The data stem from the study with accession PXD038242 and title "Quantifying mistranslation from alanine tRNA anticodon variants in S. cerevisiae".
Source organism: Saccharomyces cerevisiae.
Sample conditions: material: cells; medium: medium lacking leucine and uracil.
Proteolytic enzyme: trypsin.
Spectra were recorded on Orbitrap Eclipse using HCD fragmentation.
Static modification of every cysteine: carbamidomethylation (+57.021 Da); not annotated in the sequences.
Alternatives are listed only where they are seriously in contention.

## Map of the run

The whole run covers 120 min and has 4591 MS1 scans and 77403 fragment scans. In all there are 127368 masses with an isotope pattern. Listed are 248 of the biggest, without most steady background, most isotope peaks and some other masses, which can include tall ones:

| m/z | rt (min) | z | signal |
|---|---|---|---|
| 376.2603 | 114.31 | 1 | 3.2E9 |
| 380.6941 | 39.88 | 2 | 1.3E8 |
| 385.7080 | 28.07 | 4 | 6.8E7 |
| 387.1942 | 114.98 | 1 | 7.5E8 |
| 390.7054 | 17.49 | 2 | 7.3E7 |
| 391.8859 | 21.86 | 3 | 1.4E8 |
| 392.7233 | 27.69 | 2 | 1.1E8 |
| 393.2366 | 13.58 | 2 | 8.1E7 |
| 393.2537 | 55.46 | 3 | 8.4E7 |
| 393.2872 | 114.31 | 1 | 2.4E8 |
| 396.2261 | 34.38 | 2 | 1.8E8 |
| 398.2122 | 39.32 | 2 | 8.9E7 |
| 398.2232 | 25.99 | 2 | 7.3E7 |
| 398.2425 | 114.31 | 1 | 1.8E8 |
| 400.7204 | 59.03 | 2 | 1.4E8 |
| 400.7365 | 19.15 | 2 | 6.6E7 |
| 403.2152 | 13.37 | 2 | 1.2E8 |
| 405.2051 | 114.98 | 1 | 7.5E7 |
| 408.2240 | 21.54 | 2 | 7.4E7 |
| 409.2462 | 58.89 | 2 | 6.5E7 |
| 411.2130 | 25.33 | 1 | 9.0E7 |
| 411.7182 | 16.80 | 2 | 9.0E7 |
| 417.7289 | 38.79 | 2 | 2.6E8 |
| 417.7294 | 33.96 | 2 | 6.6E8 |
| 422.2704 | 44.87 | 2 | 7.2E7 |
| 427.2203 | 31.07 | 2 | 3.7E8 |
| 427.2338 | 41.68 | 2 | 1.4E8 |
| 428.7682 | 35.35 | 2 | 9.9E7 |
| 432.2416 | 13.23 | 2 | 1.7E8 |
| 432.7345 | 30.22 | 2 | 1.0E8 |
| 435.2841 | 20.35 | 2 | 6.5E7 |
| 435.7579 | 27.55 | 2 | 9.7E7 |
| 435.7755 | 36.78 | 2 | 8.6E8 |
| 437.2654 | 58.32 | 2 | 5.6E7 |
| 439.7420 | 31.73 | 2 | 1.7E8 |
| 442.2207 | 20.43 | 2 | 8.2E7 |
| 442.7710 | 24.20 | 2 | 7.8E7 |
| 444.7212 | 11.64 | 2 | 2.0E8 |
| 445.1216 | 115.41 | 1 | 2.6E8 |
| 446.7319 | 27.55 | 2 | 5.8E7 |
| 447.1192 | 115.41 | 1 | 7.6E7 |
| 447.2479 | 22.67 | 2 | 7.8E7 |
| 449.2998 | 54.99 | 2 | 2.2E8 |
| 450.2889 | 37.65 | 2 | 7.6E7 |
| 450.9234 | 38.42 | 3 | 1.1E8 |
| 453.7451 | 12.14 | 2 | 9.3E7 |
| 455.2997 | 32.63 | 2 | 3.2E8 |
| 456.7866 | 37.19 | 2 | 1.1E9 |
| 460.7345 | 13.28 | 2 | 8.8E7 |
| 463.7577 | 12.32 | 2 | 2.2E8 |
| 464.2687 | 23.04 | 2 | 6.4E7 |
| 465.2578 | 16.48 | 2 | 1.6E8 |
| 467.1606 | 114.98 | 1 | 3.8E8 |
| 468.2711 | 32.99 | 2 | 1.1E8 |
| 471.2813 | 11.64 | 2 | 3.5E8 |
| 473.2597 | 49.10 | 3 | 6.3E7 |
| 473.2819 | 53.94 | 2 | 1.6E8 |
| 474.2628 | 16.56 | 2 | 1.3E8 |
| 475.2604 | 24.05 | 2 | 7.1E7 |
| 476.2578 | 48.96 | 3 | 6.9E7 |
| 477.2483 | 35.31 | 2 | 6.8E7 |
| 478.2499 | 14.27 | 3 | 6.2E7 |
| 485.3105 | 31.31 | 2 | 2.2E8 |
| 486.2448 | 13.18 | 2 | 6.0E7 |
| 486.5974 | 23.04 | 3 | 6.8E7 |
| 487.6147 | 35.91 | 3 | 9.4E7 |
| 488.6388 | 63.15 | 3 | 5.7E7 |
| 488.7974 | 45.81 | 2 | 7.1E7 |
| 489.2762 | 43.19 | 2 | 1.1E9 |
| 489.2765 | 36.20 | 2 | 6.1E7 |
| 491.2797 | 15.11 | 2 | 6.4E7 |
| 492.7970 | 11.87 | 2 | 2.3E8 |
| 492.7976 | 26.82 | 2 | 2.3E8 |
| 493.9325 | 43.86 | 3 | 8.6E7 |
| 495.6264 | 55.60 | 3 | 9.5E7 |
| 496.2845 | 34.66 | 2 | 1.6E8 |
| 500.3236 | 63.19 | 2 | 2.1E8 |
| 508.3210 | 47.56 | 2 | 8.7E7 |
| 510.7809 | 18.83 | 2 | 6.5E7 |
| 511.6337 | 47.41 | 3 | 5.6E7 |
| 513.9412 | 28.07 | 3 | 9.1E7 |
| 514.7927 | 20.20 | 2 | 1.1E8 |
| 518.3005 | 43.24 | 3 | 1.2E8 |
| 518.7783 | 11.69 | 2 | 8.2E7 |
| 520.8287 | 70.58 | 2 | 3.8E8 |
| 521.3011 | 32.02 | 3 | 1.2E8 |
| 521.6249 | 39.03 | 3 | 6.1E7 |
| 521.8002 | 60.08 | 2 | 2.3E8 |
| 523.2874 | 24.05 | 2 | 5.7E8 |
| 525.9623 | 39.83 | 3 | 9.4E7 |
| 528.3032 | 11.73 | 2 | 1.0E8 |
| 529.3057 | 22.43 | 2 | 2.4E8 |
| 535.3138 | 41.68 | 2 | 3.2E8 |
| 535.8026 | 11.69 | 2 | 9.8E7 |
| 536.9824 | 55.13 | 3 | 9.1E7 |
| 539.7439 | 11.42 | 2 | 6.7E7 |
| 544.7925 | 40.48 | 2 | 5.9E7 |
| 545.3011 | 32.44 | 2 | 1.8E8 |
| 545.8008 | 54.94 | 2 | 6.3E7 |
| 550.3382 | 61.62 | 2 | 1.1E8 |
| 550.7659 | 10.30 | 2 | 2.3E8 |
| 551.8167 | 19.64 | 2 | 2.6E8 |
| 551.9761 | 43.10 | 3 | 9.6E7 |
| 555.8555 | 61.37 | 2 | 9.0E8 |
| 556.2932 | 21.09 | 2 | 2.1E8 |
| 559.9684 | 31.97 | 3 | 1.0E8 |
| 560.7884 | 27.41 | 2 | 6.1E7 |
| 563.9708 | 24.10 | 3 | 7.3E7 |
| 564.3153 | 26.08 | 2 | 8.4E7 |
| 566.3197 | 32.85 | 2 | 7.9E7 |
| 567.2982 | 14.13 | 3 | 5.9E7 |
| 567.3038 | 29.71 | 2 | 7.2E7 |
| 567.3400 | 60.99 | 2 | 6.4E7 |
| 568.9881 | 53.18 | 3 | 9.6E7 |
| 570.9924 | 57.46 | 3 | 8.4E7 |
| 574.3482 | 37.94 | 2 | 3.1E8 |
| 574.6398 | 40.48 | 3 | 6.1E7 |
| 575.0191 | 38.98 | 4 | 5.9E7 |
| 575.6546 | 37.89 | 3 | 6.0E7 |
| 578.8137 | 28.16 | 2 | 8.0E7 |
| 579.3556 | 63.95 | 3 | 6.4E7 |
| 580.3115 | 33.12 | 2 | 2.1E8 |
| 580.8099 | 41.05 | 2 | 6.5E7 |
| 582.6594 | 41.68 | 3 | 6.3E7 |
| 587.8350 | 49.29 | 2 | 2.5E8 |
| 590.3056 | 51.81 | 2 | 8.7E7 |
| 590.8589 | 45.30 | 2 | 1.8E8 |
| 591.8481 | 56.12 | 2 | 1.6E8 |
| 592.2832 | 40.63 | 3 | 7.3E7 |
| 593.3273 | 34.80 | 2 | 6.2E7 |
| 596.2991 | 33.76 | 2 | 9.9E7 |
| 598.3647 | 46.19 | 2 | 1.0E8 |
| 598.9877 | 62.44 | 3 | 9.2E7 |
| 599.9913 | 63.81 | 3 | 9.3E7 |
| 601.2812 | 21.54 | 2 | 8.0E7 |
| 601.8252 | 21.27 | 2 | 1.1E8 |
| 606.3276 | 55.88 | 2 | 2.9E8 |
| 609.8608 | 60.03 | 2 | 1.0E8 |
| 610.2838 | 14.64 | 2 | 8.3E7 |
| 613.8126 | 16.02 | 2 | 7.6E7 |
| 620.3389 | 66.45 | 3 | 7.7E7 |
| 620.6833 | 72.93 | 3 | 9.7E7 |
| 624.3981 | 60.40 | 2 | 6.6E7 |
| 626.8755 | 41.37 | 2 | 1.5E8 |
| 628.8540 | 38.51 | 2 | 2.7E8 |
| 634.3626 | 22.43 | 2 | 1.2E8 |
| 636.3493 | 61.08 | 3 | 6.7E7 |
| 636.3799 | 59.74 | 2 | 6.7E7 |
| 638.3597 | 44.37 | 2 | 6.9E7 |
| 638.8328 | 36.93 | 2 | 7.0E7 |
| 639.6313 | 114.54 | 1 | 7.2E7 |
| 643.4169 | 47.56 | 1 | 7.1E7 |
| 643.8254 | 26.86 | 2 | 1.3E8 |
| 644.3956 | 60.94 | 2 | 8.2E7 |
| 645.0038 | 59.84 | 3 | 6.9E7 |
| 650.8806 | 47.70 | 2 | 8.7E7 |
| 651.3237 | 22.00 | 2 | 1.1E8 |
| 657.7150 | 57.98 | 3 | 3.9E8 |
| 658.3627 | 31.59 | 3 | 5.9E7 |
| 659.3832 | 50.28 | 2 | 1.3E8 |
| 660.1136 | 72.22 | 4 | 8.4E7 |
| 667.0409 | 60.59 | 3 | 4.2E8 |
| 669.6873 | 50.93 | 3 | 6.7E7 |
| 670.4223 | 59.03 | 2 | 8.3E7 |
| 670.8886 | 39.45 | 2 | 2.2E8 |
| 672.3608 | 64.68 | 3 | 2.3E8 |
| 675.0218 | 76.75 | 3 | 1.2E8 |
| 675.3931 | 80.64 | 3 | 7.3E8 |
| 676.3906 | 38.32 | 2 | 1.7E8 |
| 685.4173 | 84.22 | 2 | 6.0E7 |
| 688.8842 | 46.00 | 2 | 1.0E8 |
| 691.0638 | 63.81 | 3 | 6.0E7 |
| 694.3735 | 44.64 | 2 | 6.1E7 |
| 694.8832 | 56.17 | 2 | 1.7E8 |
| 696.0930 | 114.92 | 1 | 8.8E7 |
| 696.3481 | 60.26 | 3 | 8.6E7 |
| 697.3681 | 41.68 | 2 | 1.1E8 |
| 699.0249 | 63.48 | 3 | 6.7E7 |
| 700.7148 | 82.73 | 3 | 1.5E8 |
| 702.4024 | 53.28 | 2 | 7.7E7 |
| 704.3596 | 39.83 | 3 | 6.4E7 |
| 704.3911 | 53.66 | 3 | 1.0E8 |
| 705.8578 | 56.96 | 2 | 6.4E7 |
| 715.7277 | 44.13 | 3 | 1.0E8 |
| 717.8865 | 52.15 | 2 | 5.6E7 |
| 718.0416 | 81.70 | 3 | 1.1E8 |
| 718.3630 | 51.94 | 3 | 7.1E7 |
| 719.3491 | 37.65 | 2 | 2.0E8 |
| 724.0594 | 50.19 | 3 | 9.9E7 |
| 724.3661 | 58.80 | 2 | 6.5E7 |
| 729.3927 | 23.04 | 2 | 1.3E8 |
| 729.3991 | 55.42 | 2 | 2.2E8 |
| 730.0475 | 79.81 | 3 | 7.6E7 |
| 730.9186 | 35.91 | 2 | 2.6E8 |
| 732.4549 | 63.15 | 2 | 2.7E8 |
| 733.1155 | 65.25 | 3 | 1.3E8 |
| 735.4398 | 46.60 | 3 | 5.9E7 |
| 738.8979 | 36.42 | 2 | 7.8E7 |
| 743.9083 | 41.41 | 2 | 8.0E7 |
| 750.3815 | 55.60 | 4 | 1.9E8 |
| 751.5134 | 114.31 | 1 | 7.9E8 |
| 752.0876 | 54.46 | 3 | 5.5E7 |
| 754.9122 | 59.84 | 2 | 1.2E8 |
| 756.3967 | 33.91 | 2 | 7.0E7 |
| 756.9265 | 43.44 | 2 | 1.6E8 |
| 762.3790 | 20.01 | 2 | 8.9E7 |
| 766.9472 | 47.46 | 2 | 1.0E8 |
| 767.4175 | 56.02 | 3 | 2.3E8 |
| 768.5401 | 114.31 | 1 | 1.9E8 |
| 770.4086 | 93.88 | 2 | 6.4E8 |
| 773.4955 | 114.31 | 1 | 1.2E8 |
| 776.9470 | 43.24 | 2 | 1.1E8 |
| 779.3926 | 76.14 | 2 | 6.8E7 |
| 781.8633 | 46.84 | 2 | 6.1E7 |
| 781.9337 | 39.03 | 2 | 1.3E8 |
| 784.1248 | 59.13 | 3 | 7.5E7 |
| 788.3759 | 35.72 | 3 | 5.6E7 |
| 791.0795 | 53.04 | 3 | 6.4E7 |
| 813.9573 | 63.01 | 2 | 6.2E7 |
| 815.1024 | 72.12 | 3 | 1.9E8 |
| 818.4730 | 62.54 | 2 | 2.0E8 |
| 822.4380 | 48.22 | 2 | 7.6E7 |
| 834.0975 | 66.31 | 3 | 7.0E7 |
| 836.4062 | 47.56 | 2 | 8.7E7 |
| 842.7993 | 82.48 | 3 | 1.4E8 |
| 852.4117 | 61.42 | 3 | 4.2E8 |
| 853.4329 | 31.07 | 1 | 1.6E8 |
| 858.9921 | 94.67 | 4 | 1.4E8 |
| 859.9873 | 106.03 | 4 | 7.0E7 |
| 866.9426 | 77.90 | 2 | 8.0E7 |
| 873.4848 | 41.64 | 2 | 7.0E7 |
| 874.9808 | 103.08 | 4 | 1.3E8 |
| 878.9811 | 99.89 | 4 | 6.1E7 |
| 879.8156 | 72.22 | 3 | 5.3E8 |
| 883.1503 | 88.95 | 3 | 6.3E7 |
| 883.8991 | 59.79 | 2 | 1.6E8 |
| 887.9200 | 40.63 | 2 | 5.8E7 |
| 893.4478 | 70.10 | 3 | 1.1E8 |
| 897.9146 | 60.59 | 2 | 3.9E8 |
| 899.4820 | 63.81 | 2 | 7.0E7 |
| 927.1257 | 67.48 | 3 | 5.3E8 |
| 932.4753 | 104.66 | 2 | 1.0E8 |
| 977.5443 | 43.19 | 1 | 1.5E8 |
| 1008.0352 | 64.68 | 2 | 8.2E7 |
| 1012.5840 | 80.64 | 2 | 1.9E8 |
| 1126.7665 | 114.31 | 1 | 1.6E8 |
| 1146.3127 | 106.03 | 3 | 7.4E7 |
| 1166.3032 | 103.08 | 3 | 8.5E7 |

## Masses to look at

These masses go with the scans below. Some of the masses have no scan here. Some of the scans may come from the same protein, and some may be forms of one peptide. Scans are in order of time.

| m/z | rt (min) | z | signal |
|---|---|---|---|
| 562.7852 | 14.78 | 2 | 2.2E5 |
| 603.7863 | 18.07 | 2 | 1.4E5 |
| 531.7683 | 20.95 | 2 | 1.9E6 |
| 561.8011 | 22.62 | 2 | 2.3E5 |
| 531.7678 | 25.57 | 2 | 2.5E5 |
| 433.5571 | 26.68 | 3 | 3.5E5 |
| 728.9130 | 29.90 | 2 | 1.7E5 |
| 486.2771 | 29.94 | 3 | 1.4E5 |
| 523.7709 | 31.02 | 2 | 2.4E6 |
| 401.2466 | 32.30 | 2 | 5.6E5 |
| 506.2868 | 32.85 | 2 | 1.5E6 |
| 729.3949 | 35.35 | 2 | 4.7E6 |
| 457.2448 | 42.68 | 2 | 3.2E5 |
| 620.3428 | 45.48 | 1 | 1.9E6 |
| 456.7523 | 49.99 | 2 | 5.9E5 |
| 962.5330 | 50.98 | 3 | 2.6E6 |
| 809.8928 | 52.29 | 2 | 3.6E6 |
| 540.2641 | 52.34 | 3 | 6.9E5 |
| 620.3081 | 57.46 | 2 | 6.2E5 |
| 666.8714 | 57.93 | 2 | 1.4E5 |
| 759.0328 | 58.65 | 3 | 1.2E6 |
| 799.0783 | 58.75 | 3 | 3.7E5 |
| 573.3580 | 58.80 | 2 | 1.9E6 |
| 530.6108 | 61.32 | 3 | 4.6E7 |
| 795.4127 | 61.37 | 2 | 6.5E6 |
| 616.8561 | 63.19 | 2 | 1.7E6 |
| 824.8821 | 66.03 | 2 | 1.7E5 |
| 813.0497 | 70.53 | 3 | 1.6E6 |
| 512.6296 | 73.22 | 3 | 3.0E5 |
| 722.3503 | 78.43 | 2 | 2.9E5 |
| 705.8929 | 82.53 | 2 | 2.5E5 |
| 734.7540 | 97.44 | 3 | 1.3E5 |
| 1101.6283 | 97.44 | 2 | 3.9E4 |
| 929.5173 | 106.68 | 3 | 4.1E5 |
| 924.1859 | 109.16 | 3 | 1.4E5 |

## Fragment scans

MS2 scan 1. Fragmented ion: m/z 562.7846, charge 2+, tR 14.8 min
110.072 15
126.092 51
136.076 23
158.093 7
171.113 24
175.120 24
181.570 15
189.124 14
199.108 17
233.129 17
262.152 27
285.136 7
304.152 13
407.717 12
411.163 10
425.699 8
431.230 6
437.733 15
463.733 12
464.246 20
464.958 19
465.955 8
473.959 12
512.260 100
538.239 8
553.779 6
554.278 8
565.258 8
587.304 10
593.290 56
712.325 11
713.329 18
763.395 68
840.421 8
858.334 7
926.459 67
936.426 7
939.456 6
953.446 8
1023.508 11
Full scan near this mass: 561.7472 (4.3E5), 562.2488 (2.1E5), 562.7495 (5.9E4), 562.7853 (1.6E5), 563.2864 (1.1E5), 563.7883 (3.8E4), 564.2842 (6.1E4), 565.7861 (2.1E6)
First choice: TPYK(+42.01)ETSTR 99%
What each peak is:
immonium K(ac)-NH3: 126.092
immonium Y: 136.076
y1-NH3: 158.093
a2: 171.113
y1: 175.120
b2: 199.108
internal PYK(+42.01): 431.230
y7^2+: 463.733
y4: 464.246
y8^2+: 512.260
p-H2O^2+: 553.779
p-H2O^2+ isotope: 554.278
y5: 593.290
y6: 763.395
y7: 926.459
y8: 1023.508

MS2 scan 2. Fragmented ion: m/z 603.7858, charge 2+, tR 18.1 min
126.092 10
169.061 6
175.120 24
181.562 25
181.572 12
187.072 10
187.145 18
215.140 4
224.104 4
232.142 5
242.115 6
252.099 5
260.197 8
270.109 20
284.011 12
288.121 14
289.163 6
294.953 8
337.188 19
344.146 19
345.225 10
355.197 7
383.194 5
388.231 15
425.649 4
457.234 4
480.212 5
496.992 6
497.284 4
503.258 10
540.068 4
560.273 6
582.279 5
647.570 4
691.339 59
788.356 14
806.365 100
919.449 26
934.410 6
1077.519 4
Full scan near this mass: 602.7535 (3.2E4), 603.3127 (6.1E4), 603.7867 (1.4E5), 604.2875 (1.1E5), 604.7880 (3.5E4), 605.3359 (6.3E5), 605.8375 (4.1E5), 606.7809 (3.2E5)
First choice: EGTLDSTDVNR 99%
What each peak is:
b2-H2O: 169.061
y1: 175.120
b2: 187.072
internal TL-CO: 187.145
internal TL: 215.140
b3-H2O: 270.109
b3: 288.121
y2: 289.163
b4-H2O: 383.194
y3: 388.231
y4: 503.258
y6: 691.339
y7-H2O: 788.356
y7: 806.365
y8: 919.449
y10: 1077.519

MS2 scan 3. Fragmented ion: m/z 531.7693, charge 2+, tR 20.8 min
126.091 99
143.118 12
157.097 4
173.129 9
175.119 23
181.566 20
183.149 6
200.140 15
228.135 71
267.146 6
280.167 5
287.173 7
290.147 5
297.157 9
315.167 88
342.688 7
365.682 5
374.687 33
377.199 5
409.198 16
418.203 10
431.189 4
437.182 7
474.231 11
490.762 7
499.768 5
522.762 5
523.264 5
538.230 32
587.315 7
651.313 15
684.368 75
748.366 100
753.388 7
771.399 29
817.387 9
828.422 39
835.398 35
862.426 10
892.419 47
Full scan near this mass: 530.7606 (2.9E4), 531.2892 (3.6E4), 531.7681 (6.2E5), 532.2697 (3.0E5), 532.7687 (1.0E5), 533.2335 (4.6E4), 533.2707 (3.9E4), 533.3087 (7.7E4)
First choice: K(+42.01)GSPLTM(+15.99)DR 99%
What each peak is:
immonium K(ac)-NH3: 126.091
a1: 143.118
y1: 175.119
a2: 200.140
b2: 228.135
a3: 287.173
y2: 290.147
b3-H2O: 297.157
b3: 315.167
y6-CH4SO^2+: 342.688
y6-H2O^2+: 365.682
y6^2+: 374.687
y7-H2O^2+: 409.198
y7^2+: 418.203
y3: 437.182
y4-CH4SO: 474.231
p-CH4SO^2+: 499.768
p-H2O^2+: 522.762
p-H2O^2+ isotope: 523.264
y4: 538.230
y5-CH4SO: 587.315
y5: 651.313
y6-CH4SO: 684.368
y6: 748.366
y7-CH4SO: 771.399
y7-H2O: 817.387
y8-CH4SO: 828.422
y7: 835.398
y8: 892.419

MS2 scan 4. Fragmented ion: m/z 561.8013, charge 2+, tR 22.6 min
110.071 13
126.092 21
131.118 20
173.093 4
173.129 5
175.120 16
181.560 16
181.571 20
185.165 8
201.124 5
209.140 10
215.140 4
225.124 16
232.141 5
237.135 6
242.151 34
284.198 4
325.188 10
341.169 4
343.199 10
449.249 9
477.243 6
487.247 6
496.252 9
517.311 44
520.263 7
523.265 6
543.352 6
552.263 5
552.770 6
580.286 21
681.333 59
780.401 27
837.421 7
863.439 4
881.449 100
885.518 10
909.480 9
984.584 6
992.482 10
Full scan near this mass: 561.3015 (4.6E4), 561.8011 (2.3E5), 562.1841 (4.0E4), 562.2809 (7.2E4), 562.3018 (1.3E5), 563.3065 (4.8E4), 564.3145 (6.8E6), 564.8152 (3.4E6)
First choice: LQTVTGYQGR 99%
What each peak is:
internal TV-CO: 173.129
y1: 175.120
internal TV: 201.124
b2-NH3: 225.124
y2: 232.141
b2: 242.151
b3-H2O: 325.188
y6^2+: 341.169
b3: 343.199
y9-H2O^2+: 496.252
y4: 523.265
y5: 580.286
y6: 681.333
y7: 780.401
y8-H2O: 863.439
y8: 881.449
y9-NH3: 992.482

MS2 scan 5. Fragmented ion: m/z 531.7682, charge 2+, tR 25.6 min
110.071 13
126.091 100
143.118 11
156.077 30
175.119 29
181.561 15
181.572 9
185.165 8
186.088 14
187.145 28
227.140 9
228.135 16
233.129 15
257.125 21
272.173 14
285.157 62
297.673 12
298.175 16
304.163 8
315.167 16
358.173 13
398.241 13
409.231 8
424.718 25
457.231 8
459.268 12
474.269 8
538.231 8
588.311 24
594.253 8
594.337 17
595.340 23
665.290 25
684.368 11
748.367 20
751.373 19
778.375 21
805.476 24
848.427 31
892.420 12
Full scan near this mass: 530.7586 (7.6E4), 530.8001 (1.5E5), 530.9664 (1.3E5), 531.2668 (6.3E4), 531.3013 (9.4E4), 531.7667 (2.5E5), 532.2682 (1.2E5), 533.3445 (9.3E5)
Same precursor as scan 3, but 5 min later. The peaks in common include that scan's b2, b3, y1, y4, y6 and y8.
First choice: K(+42.01)GSPLTM(+15.99)DR 90%
What each peak is:
immonium K(ac)-NH3: 126.091
a1: 143.118
y1: 175.119
b2: 228.135
b3: 315.167
y4: 538.231
y6-CH4SO: 684.368
y6: 748.367
y8: 892.420

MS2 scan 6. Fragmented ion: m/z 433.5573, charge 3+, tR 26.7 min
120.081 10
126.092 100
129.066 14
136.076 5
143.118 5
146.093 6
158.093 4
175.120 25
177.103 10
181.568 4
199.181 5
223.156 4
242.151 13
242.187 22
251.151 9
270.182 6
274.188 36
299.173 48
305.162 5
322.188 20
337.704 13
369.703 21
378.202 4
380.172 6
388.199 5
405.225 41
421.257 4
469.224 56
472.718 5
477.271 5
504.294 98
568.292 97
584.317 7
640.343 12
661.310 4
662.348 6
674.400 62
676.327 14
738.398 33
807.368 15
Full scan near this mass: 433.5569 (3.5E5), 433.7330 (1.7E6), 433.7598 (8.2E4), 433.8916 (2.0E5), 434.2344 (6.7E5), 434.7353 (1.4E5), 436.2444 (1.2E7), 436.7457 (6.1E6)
First choice: AK(+42.01)LHMGTEDVR 90%
What each peak is:
immonium K(ac)-NH3: 126.092
immonium K(ac): 143.118
y1-NH3: 158.093
y1: 175.120
b2: 242.151
y2: 274.188
y8^2+: 472.718
b6-H2O: 662.348
y6: 676.327
y7: 807.368

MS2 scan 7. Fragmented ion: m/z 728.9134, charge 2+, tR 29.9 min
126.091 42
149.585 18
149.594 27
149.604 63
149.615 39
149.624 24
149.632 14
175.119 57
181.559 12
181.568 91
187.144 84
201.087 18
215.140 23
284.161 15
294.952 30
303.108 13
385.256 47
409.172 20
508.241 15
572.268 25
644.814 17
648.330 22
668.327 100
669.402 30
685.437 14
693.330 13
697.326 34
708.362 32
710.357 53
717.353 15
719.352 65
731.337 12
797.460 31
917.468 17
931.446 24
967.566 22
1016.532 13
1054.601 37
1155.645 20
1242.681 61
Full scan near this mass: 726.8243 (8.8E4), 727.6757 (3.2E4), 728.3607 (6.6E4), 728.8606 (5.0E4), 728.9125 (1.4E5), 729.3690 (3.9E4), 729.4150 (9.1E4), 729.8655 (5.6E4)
First choice: TLSTSK(+42.01)QNK(+42.01)PIR 90%
What each peak is:
immonium K(ac)-NH3: 126.091
y1: 175.119
a2: 187.144
b2: 215.140
b3-H2O: 284.161
y3: 385.256
y5: 669.402
y6: 797.460
y7: 967.566
y8: 1054.601
y9: 1155.645
y10: 1242.681

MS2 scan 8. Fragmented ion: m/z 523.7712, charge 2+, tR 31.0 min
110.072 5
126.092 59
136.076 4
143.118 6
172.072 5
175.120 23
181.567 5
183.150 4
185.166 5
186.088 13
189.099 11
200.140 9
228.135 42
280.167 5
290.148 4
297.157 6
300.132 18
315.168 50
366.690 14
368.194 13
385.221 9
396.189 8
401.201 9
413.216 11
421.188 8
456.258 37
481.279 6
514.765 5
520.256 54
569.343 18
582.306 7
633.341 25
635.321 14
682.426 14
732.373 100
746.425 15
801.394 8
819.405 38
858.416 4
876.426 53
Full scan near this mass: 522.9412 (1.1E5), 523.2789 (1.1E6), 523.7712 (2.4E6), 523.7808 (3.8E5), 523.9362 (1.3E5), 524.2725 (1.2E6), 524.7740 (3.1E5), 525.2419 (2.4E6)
Relative to scan 5, this peptide measures about 15.99 Da lighter. The peaks in common include that scan's b2, b3 and y1. Moved by the same mass: scan 5's y6 to 732.373, y8 to 876.426.
First choice: K(+42.01)GSPLTMDR 99%
What each peak is:
immonium K(ac)-NH3: 126.092
a1: 143.118
y1: 175.120
a2: 200.140
b2: 228.135
y2: 290.148
b3-H2O: 297.157
b3: 315.168
y6^2+: 366.690
y7-H2O^2+: 401.201
y3: 421.188
p-H2O^2+: 514.765
y5: 635.321
y6: 732.373
y7-H2O: 801.394
y7: 819.405
y8-H2O: 858.416
y8: 876.426

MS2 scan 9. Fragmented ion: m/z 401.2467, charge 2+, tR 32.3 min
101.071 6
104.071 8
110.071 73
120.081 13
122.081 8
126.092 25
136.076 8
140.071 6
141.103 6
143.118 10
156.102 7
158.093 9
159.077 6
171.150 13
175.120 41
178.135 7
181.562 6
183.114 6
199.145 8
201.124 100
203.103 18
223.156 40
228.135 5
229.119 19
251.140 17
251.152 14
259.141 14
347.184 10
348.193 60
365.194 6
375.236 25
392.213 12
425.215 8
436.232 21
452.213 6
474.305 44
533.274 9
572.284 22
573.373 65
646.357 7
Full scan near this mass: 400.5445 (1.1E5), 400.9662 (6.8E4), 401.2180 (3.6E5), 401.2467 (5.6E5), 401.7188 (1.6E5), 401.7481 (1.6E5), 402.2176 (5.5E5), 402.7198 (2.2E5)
First choice: DIVVVTR 70%
What each peak is:
y1-NH3: 158.093
internal VV-CO: 171.150
y1: 175.120
internal VV: 199.145
a2: 201.124
b2: 229.119
y2-NH3: 259.141
y3: 375.236
y4: 474.305
y5: 573.373

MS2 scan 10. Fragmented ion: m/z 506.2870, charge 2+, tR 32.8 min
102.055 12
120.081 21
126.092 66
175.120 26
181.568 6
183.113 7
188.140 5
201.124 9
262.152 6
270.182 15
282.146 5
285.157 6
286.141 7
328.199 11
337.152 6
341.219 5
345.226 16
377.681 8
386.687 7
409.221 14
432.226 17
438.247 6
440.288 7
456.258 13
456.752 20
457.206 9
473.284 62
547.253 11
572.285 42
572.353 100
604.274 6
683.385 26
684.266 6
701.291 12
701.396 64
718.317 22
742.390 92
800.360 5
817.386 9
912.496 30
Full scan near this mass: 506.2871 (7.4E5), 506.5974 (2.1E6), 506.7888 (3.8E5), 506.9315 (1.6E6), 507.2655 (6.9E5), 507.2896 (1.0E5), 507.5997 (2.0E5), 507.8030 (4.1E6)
First choice: VK(+42.01)K(+42.01)YFSR 90%
What each peak is:
immonium F: 120.081
immonium K(ac)-NH3: 126.092
y1: 175.120
y2: 262.152
b2: 270.182
y3: 409.221
b3: 440.288
y6^2+: 456.752
y4: 572.285
y5: 742.390
y6: 912.496

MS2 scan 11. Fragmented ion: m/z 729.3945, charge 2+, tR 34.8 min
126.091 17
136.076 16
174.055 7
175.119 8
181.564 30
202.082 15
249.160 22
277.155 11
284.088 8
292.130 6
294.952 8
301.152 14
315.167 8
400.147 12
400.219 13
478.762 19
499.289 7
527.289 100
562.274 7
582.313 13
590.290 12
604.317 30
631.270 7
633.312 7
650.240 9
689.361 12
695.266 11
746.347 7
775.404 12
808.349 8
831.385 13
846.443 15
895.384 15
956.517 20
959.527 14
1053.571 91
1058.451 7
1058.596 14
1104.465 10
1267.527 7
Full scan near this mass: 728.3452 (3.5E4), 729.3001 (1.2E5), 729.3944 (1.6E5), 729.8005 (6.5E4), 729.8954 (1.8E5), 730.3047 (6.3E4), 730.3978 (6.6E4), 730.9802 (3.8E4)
First choice: LYQPPK(+42.01)VAEQSR 99%
What each peak is:
immonium K(ac)-NH3: 126.091
immonium Y: 136.076
y1: 175.119
a2: 249.160
b2: 277.155
internal YQ: 292.130
y8^2+: 478.762
y9^2+: 527.289
y10-H2O^2+: 582.313
y5: 590.290
y6: 689.361
y8: 956.517
y9: 1053.571

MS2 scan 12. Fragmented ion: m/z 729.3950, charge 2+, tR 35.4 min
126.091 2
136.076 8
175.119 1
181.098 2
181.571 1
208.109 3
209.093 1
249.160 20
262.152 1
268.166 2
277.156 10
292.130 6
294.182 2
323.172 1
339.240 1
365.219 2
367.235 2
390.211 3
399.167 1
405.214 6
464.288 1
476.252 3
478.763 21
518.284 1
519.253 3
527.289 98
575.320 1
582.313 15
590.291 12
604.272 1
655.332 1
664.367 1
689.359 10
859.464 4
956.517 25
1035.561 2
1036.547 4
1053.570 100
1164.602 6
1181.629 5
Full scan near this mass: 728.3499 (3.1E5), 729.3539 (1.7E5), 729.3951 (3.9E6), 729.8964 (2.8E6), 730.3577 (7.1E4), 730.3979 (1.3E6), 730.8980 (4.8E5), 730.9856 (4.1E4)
Same precursor as scan 11. Shared peaks include that scan's b2, y1, y5, y6, y8, y8^2+, y9 and y9^2+.
First choice: LYQPPK(+42.01)VAEQSR 99%
What each peak is:
immonium K(ac)-NH3: 126.091
immonium Y: 136.076
y1: 175.119
a2: 249.160
y2: 262.152
internal PK(+42.01): 268.166
b2: 277.156
internal YQ: 292.130
internal QPP: 323.172
internal PPK(+42.01): 365.219
internal PK(+42.01)V: 367.235
y3: 390.211
b3: 405.214
internal PPK(+42.01)V: 464.288
y8^2+: 478.763
y9-H2O^2+: 518.284
y4: 519.253
y9^2+: 527.289
y10-H2O^2+: 582.313
y5: 590.291
internal PPK(+42.01)VAE: 664.367
y6: 689.359
y7: 859.464
y8: 956.517
y9-H2O: 1035.561
y9-NH3: 1036.547
y9: 1053.570
y10-NH3: 1164.602
y10: 1181.629

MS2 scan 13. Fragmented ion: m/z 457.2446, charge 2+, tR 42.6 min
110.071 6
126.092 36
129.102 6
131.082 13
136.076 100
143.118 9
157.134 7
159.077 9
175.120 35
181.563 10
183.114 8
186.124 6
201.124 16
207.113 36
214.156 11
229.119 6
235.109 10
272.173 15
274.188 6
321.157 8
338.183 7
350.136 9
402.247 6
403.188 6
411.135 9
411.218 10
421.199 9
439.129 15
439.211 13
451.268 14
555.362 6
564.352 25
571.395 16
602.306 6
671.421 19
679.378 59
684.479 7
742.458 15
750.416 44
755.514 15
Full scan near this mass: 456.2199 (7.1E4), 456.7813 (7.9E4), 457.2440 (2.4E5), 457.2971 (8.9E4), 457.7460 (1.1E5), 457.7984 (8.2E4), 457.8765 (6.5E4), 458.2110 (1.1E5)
First choice: YADLLYR 99%
What each peak is:
immonium Y: 136.076
y1: 175.120
internal DL-CO: 201.124
a2: 207.113
internal DL: 229.119
b2: 235.109
y2-NH3: 321.157
y2: 338.183
b3: 350.136
y3: 451.268
y4: 564.352
y5: 679.378
y6: 750.416

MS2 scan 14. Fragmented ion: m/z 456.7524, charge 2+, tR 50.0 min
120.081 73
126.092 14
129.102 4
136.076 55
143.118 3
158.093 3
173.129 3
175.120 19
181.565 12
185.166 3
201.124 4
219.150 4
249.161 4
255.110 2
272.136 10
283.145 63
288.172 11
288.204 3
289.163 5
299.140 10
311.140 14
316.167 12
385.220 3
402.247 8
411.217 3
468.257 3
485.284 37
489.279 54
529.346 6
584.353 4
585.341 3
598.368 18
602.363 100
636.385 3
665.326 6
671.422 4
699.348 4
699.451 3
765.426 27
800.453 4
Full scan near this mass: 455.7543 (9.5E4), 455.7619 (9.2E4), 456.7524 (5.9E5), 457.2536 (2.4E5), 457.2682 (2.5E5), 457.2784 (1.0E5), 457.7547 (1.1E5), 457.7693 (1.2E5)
First choice: FYLSINR 99%
What each peak is:
immonium F: 120.081
immonium Y: 136.076
y1-NH3: 158.093
internal LS-CO: 173.129
y1: 175.120
internal LS: 201.124
y2-NH3: 272.136
a2: 283.145
y2: 289.163
b2: 311.140
y3-NH3: 385.220
y3: 402.247
y4: 489.279
y5-H2O: 584.353
y5-NH3: 585.341
y5: 602.363
y6: 765.426

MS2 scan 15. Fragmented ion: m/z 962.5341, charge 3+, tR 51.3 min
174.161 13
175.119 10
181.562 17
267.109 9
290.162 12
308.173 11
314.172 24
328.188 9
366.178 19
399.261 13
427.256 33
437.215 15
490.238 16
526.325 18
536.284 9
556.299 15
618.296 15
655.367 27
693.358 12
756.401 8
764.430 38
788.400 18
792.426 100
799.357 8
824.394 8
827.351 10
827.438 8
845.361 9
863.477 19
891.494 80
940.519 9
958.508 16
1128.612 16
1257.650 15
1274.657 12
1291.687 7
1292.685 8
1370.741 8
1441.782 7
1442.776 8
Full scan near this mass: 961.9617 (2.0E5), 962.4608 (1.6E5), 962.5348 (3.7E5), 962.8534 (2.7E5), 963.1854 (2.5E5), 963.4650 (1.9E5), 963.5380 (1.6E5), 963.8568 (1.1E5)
First choice: unassigned

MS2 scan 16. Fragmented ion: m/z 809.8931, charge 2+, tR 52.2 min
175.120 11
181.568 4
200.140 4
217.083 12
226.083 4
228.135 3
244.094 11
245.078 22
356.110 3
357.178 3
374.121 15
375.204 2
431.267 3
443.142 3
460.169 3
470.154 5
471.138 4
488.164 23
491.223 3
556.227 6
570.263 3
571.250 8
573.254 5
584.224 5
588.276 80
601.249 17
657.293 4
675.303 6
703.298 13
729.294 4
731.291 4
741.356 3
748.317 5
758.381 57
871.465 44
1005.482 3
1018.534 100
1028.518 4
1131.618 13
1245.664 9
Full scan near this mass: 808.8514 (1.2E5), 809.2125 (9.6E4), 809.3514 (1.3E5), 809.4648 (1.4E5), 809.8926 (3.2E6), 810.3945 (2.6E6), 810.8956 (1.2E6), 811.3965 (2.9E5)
First choice: DEENIFIK(+42.01)PSNDR 99%
What each peak is:
y1: 175.120
internal NI-CO: 200.140
a2: 217.083
internal EN-H2O: 226.083
internal NI: 228.135
internal EN: 244.094
b2: 245.078
b3-H2O: 356.110
internal ENI: 357.178
b3: 374.121
internal NIF: 375.204
internal FIK(+42.01): 431.267
a4: 460.169
b4-H2O: 470.154
b4-NH3: 471.138
b4: 488.164
y4: 491.223
y5-H2O: 570.263
y5-NH3: 571.250
a5: 573.254
b5-NH3: 584.224
y5: 588.276
b5: 601.249
b6-NH3: 731.291
y6-NH3: 741.356
b6: 748.317
y6: 758.381
y7: 871.465
y8: 1018.534
y9: 1131.618
y10: 1245.664

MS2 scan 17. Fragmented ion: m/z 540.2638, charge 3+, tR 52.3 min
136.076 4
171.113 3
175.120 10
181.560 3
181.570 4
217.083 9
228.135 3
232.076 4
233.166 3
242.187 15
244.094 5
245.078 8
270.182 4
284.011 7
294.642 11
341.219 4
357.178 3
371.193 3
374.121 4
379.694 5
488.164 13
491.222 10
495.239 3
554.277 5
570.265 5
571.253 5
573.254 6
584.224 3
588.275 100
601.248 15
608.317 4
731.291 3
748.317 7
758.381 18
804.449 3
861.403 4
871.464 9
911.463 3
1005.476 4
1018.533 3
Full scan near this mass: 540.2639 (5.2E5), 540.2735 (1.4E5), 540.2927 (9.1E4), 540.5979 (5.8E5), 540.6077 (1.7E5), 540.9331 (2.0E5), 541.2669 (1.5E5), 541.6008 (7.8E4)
The same neutral mass as scan 16, at another charge and at about the same time. The peaks in common include scan 16's b5, b6, y1, y4, y5, y6, y7 and y8.
First choice: DEENIFIK(+42.01)PSNDR 99%
What each peak is:
y1: 175.120
a2: 217.083
internal NI: 228.135
internal EN: 244.094
b2: 245.078
y5^2+: 294.642
internal ENI: 357.178
b3: 374.121
y6^2+: 379.694
b4: 488.164
y4: 491.222
y5-H2O: 570.265
y5-NH3: 571.253
a5: 573.254
b5-NH3: 584.224
y5: 588.275
b5: 601.248
b6-NH3: 731.291
b6: 748.317
y6: 758.381
b7: 861.403
y7: 871.464
y8: 1018.533

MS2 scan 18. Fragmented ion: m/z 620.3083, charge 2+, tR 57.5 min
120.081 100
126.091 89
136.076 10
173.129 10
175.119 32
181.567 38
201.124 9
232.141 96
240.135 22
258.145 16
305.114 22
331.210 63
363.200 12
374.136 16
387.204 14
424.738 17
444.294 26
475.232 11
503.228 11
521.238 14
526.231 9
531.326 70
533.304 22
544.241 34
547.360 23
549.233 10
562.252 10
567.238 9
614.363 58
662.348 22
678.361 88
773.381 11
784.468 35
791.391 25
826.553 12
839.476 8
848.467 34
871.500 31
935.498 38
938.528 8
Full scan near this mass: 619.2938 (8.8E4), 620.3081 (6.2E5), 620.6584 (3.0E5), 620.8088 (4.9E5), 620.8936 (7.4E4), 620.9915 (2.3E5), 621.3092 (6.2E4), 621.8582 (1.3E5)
First choice: no reliable match

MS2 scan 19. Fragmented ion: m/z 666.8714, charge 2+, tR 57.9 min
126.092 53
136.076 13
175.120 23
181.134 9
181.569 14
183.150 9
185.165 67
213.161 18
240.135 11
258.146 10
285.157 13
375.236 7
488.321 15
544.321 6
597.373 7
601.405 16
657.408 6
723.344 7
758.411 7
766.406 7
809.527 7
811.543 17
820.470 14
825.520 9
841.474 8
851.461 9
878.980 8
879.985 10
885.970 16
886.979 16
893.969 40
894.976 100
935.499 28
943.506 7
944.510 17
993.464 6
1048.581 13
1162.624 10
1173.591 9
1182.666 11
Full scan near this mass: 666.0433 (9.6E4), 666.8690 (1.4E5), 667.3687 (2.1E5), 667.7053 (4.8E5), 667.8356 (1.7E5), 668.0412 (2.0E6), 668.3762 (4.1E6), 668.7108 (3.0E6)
First choice: K(+42.01)NIDYLNAALR 99%
What each peak is:
immonium K(ac)-NH3: 126.092
immonium Y: 136.076
y1: 175.120
b2: 285.157
y5: 544.321
y6: 657.408
y7: 820.470
y8: 935.499
y9: 1048.581
y10: 1162.624

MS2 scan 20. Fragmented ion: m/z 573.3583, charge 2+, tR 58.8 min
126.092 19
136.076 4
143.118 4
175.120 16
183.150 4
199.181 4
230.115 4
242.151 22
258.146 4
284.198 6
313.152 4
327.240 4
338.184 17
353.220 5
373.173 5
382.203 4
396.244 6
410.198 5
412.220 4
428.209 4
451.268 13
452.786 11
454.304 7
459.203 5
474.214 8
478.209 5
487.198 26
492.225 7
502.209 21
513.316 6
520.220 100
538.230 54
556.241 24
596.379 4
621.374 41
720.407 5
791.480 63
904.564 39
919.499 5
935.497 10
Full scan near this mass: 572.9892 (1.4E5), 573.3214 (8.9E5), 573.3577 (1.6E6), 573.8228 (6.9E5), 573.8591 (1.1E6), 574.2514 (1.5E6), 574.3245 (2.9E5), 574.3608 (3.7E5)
First choice: AGLLK(+42.01)K(+42.01)IYR 90%
What each peak is:
immonium K(ac)-NH3: 126.092
immonium Y: 136.076
immonium K(ac): 143.118
y1: 175.120
b3: 242.151
internal GLL: 284.198
y2: 338.184
y5^2+: 396.244
y3: 451.268
y6^2+: 452.786
internal LK(+42.01)K(+42.01): 454.304
y4: 621.374
y5: 791.480
y6: 904.564

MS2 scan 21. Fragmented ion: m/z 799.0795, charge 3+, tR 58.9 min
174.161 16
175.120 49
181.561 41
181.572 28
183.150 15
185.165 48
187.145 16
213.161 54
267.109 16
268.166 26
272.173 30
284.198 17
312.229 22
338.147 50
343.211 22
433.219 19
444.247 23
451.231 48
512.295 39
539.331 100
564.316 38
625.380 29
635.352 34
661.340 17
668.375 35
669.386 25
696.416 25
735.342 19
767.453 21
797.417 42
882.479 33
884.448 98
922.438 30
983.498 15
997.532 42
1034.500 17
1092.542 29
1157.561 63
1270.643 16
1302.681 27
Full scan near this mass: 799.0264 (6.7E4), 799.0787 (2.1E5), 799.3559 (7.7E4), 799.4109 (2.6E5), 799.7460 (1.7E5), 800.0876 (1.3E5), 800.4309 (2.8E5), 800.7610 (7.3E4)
First choice: VIVPK(+42.01)GQNCSICLSEEPVAPR 99%
What each peak is:
y1: 175.120
a2: 185.165
b2: 213.161
internal PK(+42.01): 268.166
y2: 272.173
b3: 312.229
y3: 343.211
y5: 539.331
y6: 668.375
y7: 797.417
y8: 884.448
y9: 997.532
y10: 1157.561
y11: 1270.643

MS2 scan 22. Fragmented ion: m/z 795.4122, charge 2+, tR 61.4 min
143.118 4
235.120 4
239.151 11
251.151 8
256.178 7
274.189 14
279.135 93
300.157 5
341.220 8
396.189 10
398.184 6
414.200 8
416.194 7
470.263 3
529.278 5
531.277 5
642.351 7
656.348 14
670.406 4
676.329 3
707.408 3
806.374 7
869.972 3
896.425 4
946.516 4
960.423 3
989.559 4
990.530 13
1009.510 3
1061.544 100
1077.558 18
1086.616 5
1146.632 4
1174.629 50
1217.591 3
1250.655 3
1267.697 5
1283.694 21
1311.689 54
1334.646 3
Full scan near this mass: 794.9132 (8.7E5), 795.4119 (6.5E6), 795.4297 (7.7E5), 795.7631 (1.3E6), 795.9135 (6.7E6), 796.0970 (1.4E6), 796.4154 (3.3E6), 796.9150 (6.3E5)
First choice: K(+42.01)FAKLHM(+15.99)GTEDVR 90%
What each peak is:
a1: 143.118
y2-H2O: 256.178
y2: 274.189
y6: 676.329
y8-CH4SO: 896.425
y8: 960.423
y9-CH4SO: 1009.510

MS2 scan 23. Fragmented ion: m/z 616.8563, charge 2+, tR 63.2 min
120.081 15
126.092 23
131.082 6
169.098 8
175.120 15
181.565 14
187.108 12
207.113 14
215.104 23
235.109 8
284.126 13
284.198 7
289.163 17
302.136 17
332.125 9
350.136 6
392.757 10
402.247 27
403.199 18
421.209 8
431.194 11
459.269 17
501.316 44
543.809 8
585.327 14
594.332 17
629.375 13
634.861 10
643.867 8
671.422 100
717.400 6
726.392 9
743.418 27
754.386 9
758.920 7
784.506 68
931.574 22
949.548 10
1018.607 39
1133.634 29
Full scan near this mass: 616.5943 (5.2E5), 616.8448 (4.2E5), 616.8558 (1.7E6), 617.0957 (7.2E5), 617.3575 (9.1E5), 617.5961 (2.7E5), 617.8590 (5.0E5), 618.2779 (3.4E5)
First choice: VDSFIK(+42.01)VLNR 99%
What each peak is:
immonium F: 120.081
immonium K(ac)-NH3: 126.092
y1: 175.120
a2: 187.108
internal SF-CO: 207.113
b2: 215.104
internal SF: 235.109
b3-H2O: 284.126
internal IK(+42.01): 284.198
y2: 289.163
b3: 302.136
internal DSF-H2O: 332.125
internal DSF: 350.136
y6^2+: 392.757
y3: 402.247
b4-H2O: 431.194
y4: 501.316
y5: 671.422
y6: 784.506
y7: 931.574
y8: 1018.607
y9: 1133.634

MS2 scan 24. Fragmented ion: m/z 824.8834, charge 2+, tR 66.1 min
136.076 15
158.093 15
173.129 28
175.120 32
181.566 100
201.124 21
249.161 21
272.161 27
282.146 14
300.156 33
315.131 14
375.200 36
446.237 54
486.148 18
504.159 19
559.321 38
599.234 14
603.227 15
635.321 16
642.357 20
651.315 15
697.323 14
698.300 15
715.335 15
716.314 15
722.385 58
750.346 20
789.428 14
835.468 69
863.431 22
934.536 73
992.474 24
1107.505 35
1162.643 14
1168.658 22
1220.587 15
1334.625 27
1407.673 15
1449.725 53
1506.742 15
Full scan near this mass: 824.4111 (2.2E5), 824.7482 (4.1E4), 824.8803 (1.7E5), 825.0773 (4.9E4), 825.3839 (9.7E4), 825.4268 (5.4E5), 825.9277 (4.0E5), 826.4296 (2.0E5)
First choice: NAENLDELDSMLER 99%
What each peak is:
a2: 158.093
y1: 175.120
b3: 315.131
y5: 635.321
y6: 750.346
y7: 863.431
y8: 992.474
y9: 1107.505
y10: 1220.587
y11: 1334.625
Likely co-fragmented peptide: VTGDDDIVLYIANNK, 2+, precursor 825.43. Ions: b2 201.124, y3 375.200, y4 446.237, y5 559.321, b6 603.227, b7 716.314, y6 722.385, y7 835.468, y8 934.536, y10 1162.643, y13 1449.725

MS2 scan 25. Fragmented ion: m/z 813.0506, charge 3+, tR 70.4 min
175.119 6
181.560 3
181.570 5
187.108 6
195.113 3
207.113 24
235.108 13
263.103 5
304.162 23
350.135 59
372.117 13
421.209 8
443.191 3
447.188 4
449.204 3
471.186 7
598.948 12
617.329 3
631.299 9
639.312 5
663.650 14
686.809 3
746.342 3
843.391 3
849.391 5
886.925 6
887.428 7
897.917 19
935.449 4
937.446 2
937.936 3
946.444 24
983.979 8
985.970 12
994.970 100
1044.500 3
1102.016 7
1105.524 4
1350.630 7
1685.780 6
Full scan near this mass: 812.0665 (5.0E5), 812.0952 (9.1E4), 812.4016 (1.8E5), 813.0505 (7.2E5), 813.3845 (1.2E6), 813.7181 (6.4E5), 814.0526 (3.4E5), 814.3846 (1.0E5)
First choice: unidentified

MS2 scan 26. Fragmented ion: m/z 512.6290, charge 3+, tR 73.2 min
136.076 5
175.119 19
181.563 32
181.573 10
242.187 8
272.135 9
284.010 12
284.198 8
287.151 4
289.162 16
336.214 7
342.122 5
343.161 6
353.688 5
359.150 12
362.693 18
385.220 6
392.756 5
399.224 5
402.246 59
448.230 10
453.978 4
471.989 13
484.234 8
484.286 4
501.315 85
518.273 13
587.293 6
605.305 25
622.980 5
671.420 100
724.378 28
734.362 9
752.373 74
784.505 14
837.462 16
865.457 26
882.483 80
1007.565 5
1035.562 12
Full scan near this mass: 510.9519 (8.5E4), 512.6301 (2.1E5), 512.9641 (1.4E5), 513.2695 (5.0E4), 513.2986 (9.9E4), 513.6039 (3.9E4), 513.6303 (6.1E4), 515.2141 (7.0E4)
Relative to scan 23, this peptide measures about 303.17 Da heavier. The peaks in common include that scan's y1, y2, y3, y4, y5, y6 and y6^2+. Shifted by that mass: scan 23's b2 to 518.273 (b4 here), b3 to 605.305 (b5 here).
First choice: FRVDSFIK(+42.01)VLNR 99%
What each peak is:
y1: 175.119
y2-NH3: 272.135
internal IK(+42.01): 284.198
b2-NH3: 287.151
y2: 289.162
y5^2+: 336.214
y3-NH3: 385.220
y6^2+: 392.756
y3: 402.246
y4-NH3: 484.286
y4: 501.315
b4: 518.273
b5-H2O: 587.293
b5: 605.305
y5: 671.420
a6: 724.378
b6-H2O: 734.362
b6: 752.373
y6: 784.505
a7: 837.462
b7: 865.457
a8: 1007.565
b8: 1035.562

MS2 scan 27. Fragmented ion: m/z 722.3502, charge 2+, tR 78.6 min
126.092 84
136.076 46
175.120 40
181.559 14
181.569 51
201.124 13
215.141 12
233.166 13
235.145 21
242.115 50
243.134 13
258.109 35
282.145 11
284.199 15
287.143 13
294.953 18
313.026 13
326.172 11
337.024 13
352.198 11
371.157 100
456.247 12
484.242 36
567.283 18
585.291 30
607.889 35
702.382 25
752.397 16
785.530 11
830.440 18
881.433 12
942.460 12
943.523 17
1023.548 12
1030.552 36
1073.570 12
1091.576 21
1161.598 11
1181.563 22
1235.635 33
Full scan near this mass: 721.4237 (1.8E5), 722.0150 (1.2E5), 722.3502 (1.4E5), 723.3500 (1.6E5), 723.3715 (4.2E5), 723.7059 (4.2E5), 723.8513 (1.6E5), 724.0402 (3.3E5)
First choice: unassigned

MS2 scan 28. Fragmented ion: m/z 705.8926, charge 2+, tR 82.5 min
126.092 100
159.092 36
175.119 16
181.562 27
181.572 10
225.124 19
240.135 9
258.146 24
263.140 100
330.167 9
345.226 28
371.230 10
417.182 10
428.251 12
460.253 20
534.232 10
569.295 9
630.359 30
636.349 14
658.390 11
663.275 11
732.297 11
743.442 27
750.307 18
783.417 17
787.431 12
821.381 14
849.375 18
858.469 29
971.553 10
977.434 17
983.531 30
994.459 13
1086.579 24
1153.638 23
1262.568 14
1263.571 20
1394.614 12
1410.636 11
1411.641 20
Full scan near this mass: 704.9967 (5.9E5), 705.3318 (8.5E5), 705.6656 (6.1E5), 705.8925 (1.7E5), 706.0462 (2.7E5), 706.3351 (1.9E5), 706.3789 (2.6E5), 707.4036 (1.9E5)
First choice: no confident match

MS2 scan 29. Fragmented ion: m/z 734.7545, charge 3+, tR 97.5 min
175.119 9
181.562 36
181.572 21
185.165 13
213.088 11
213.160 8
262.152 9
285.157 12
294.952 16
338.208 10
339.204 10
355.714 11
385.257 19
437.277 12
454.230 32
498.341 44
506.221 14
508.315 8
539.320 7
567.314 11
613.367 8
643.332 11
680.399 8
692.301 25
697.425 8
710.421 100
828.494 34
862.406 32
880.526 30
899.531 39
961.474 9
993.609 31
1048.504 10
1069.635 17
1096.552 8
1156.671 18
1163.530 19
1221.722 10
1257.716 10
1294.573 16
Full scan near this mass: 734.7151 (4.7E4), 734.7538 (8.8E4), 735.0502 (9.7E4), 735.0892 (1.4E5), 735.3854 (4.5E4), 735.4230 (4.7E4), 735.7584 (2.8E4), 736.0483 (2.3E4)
First choice: LVDDSLPLQDILK(+42.01)PDIPLR 99%
What each peak is:
y1: 175.119
a2: 185.165
internal PD: 213.088
b2: 213.160
internal PLQ: 339.204
y6^2+: 355.714
y3: 385.257
internal PLQD: 454.230
y4: 498.341
internal PLQDI: 567.314
y5: 613.367
b6: 643.332
internal PLQDIL: 680.399
y6: 710.421
y14-NH3^2+: 828.494
y7: 880.526
y8: 993.609
b10: 1096.552
y10: 1221.722

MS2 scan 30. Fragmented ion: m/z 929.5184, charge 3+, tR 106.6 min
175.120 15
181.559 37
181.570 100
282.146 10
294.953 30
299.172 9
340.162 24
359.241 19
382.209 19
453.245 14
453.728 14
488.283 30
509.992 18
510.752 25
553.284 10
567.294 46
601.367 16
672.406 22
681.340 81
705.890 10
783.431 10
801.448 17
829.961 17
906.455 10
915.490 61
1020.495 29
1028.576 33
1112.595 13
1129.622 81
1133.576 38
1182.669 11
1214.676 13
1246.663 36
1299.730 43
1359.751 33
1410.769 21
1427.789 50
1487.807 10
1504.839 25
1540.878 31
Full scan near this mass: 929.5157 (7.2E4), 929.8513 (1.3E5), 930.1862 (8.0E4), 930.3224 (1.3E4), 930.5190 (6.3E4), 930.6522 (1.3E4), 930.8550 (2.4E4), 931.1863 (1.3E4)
First choice: (+42.01)-M(+15.99)LHLQPQNLLIQK(+42.01)TLNEAIEALR 99%
What each peak is:
y1: 175.120
internal QK(+42.01): 299.172
internal PQN: 340.162
y3: 359.241
internal PQNL: 453.245
b7^2+: 453.728
y4: 488.283
b8^2+: 510.752
b4: 553.284
b9^2+: 567.294
y5: 601.367
y6: 672.406
b5: 681.340
y12-NH3^2+: 705.890
y7-H2O: 783.431
y7: 801.448
b7: 906.455
y8: 915.490
b8: 1020.495
y9: 1028.576
y10-NH3: 1112.595
y10: 1129.622
b9: 1133.576
b10-CH4SO: 1182.669
b10: 1246.663
y11: 1299.730
b11: 1359.751
y12-NH3: 1410.769
y12: 1427.789
b12: 1487.807
y13: 1540.878

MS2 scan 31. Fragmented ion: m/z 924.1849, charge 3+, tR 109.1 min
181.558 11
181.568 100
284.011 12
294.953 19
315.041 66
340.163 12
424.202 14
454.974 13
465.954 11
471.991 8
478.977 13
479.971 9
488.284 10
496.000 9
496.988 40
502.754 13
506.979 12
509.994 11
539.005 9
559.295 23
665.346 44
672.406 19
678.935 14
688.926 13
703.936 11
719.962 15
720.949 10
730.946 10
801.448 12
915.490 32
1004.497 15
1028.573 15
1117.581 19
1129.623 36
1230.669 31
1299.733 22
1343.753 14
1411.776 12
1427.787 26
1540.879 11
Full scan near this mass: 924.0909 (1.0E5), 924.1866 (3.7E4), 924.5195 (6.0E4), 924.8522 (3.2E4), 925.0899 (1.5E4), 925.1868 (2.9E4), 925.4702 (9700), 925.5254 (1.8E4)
Against scan 30, this peptide measures about 16.00 Da lighter. The peaks in common include scan 30's y6, y7, y8, y9, y10, y11, y12 and y13. Moved by the same mass, divided by the ion's charge: that scan's b5 to 665.346, b8 to 1004.497, b8^2+ to 502.754, b9 to 1117.581, b9^2+ to 559.295.
First choice: (+42.01)-MLHLQPQNLLIQK(+42.01)TLNEAIEALR 99%
What each peak is:
internal PQN: 340.163
b3: 424.202
y4: 488.284
b8^2+: 502.754
b9^2+: 559.295
b5: 665.346
y6: 672.406
y7: 801.448
y8: 915.490
b8: 1004.497
y9: 1028.573
b9: 1117.581
y10: 1129.623
b10: 1230.669
y11: 1299.733
b11: 1343.753
y12: 1427.787
y13: 1540.879

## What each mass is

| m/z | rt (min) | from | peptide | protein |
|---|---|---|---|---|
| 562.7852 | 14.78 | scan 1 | TPYK(+42.01)ETSTR | MAG2 |
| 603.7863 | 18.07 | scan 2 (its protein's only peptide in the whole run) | EGTLDSTDVNR | MSG5 (rests on one peptide) |
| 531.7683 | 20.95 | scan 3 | K(+42.01)GSPLTM(+15.99)DR | ARC35 |
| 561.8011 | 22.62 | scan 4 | LQTVTGYQGR | FMS1 |
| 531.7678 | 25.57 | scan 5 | K(+42.01)GSPLTM(+15.99)DR | ARC35 |
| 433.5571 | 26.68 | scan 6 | AK(+42.01)LHMGTEDVR | RPL31B |
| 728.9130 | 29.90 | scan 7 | TLSTSK(+42.01)QNK(+42.01)PIR | BCK1 |
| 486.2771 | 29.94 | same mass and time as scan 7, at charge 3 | TLSTSK(+42.01)QNK(+42.01)PIR | BCK1 |
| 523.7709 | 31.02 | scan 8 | K(+42.01)GSPLTMDR | ARC35 |
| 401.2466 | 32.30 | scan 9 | DIVVVTR (uncertain) | PCL6, if the peptide is right |
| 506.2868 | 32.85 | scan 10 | VK(+42.01)K(+42.01)YFSR | ALG2 |
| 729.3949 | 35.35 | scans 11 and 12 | LYQPPK(+42.01)VAEQSR | ARC35 |
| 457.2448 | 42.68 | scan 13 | YADLLYR | PCL6 |
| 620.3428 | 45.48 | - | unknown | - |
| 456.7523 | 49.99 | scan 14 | FYLSINR | ALG2 |
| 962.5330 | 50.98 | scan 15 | unknown | - |
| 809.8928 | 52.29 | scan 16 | DEENIFIK(+42.01)PSNDR | ARC35 |
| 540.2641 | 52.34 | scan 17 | DEENIFIK(+42.01)PSNDR | ARC35 |
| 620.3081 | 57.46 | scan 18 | unknown | - |
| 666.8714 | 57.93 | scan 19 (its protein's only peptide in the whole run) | K(+42.01)NIDYLNAALR | KXD1 (rests on one peptide) |
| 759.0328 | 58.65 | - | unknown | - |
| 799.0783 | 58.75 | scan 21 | VIVPK(+42.01)GQNCSICLSEEPVAPR | MAG2 |
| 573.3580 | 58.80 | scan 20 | AGLLK(+42.01)K(+42.01)IYR | ALG2 |
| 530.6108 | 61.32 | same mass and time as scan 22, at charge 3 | K(+42.01)FAKLHM(+15.99)GTEDVR | RPL31B |
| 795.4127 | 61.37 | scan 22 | K(+42.01)FAKLHM(+15.99)GTEDVR | RPL31B |
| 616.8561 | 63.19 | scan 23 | VDSFIK(+42.01)VLNR | ARC35 |
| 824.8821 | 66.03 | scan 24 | NAENLDELDSMLER | FMS1 |
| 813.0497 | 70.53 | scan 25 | unknown | - |
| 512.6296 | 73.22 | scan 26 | FRVDSFIK(+42.01)VLNR | ARC35 |
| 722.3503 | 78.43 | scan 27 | unknown | - |
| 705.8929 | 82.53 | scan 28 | unknown | - |
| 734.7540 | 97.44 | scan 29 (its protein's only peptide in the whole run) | LVDDSLPLQDILK(+42.01)PDIPLR | SDT1 (rests on one peptide) |
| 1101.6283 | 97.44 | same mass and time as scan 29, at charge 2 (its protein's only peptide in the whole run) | LVDDSLPLQDILK(+42.01)PDIPLR | SDT1 (rests on one peptide) |
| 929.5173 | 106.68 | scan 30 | (+42.01)-M(+15.99)LHLQPQNLLIQK(+42.01)TLNEAIEALR | ARC35 |
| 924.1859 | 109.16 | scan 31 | (+42.01)-MLHLQPQNLLIQK(+42.01)TLNEAIEALR | ARC35 |

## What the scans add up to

- Scans 1 and 21: 2 peptides of E3 ubiquitin-protein ligase MAG2 (MAG2, Q06436). These scans cover residues 76-84 and 187-207 of its 670 residues.
- Scans 3, 5, 8, 11, 12, 16, 17, 23, 26, 30 and 31: 6 peptides of Actin-related protein 2/3 complex subunit 2 (ARC35, P53731). These scans cover residues 1-32, 174-186, 240-251 and 300-311 of its 342 residues.
- Scans 4 and 24: 2 peptides of Polyamine oxidase FMS1 (FMS1, P50264). These scans cover residues 48-57 and 329-342 of its 508 residues.
- Scans 6 and 22: 2 peptides of Large ribosomal subunit protein eL31B (RPL31B, P0C2H9). These scans cover residues 38-50 of its 113 residues.
- Scans 10, 14 and 20: 3 peptides of Alpha-1,3/1,6-mannosyltransferase ALG2 (ALG2, P43636). These scans cover residues 140-148, 219-225 and 413-419 of its 503 residues.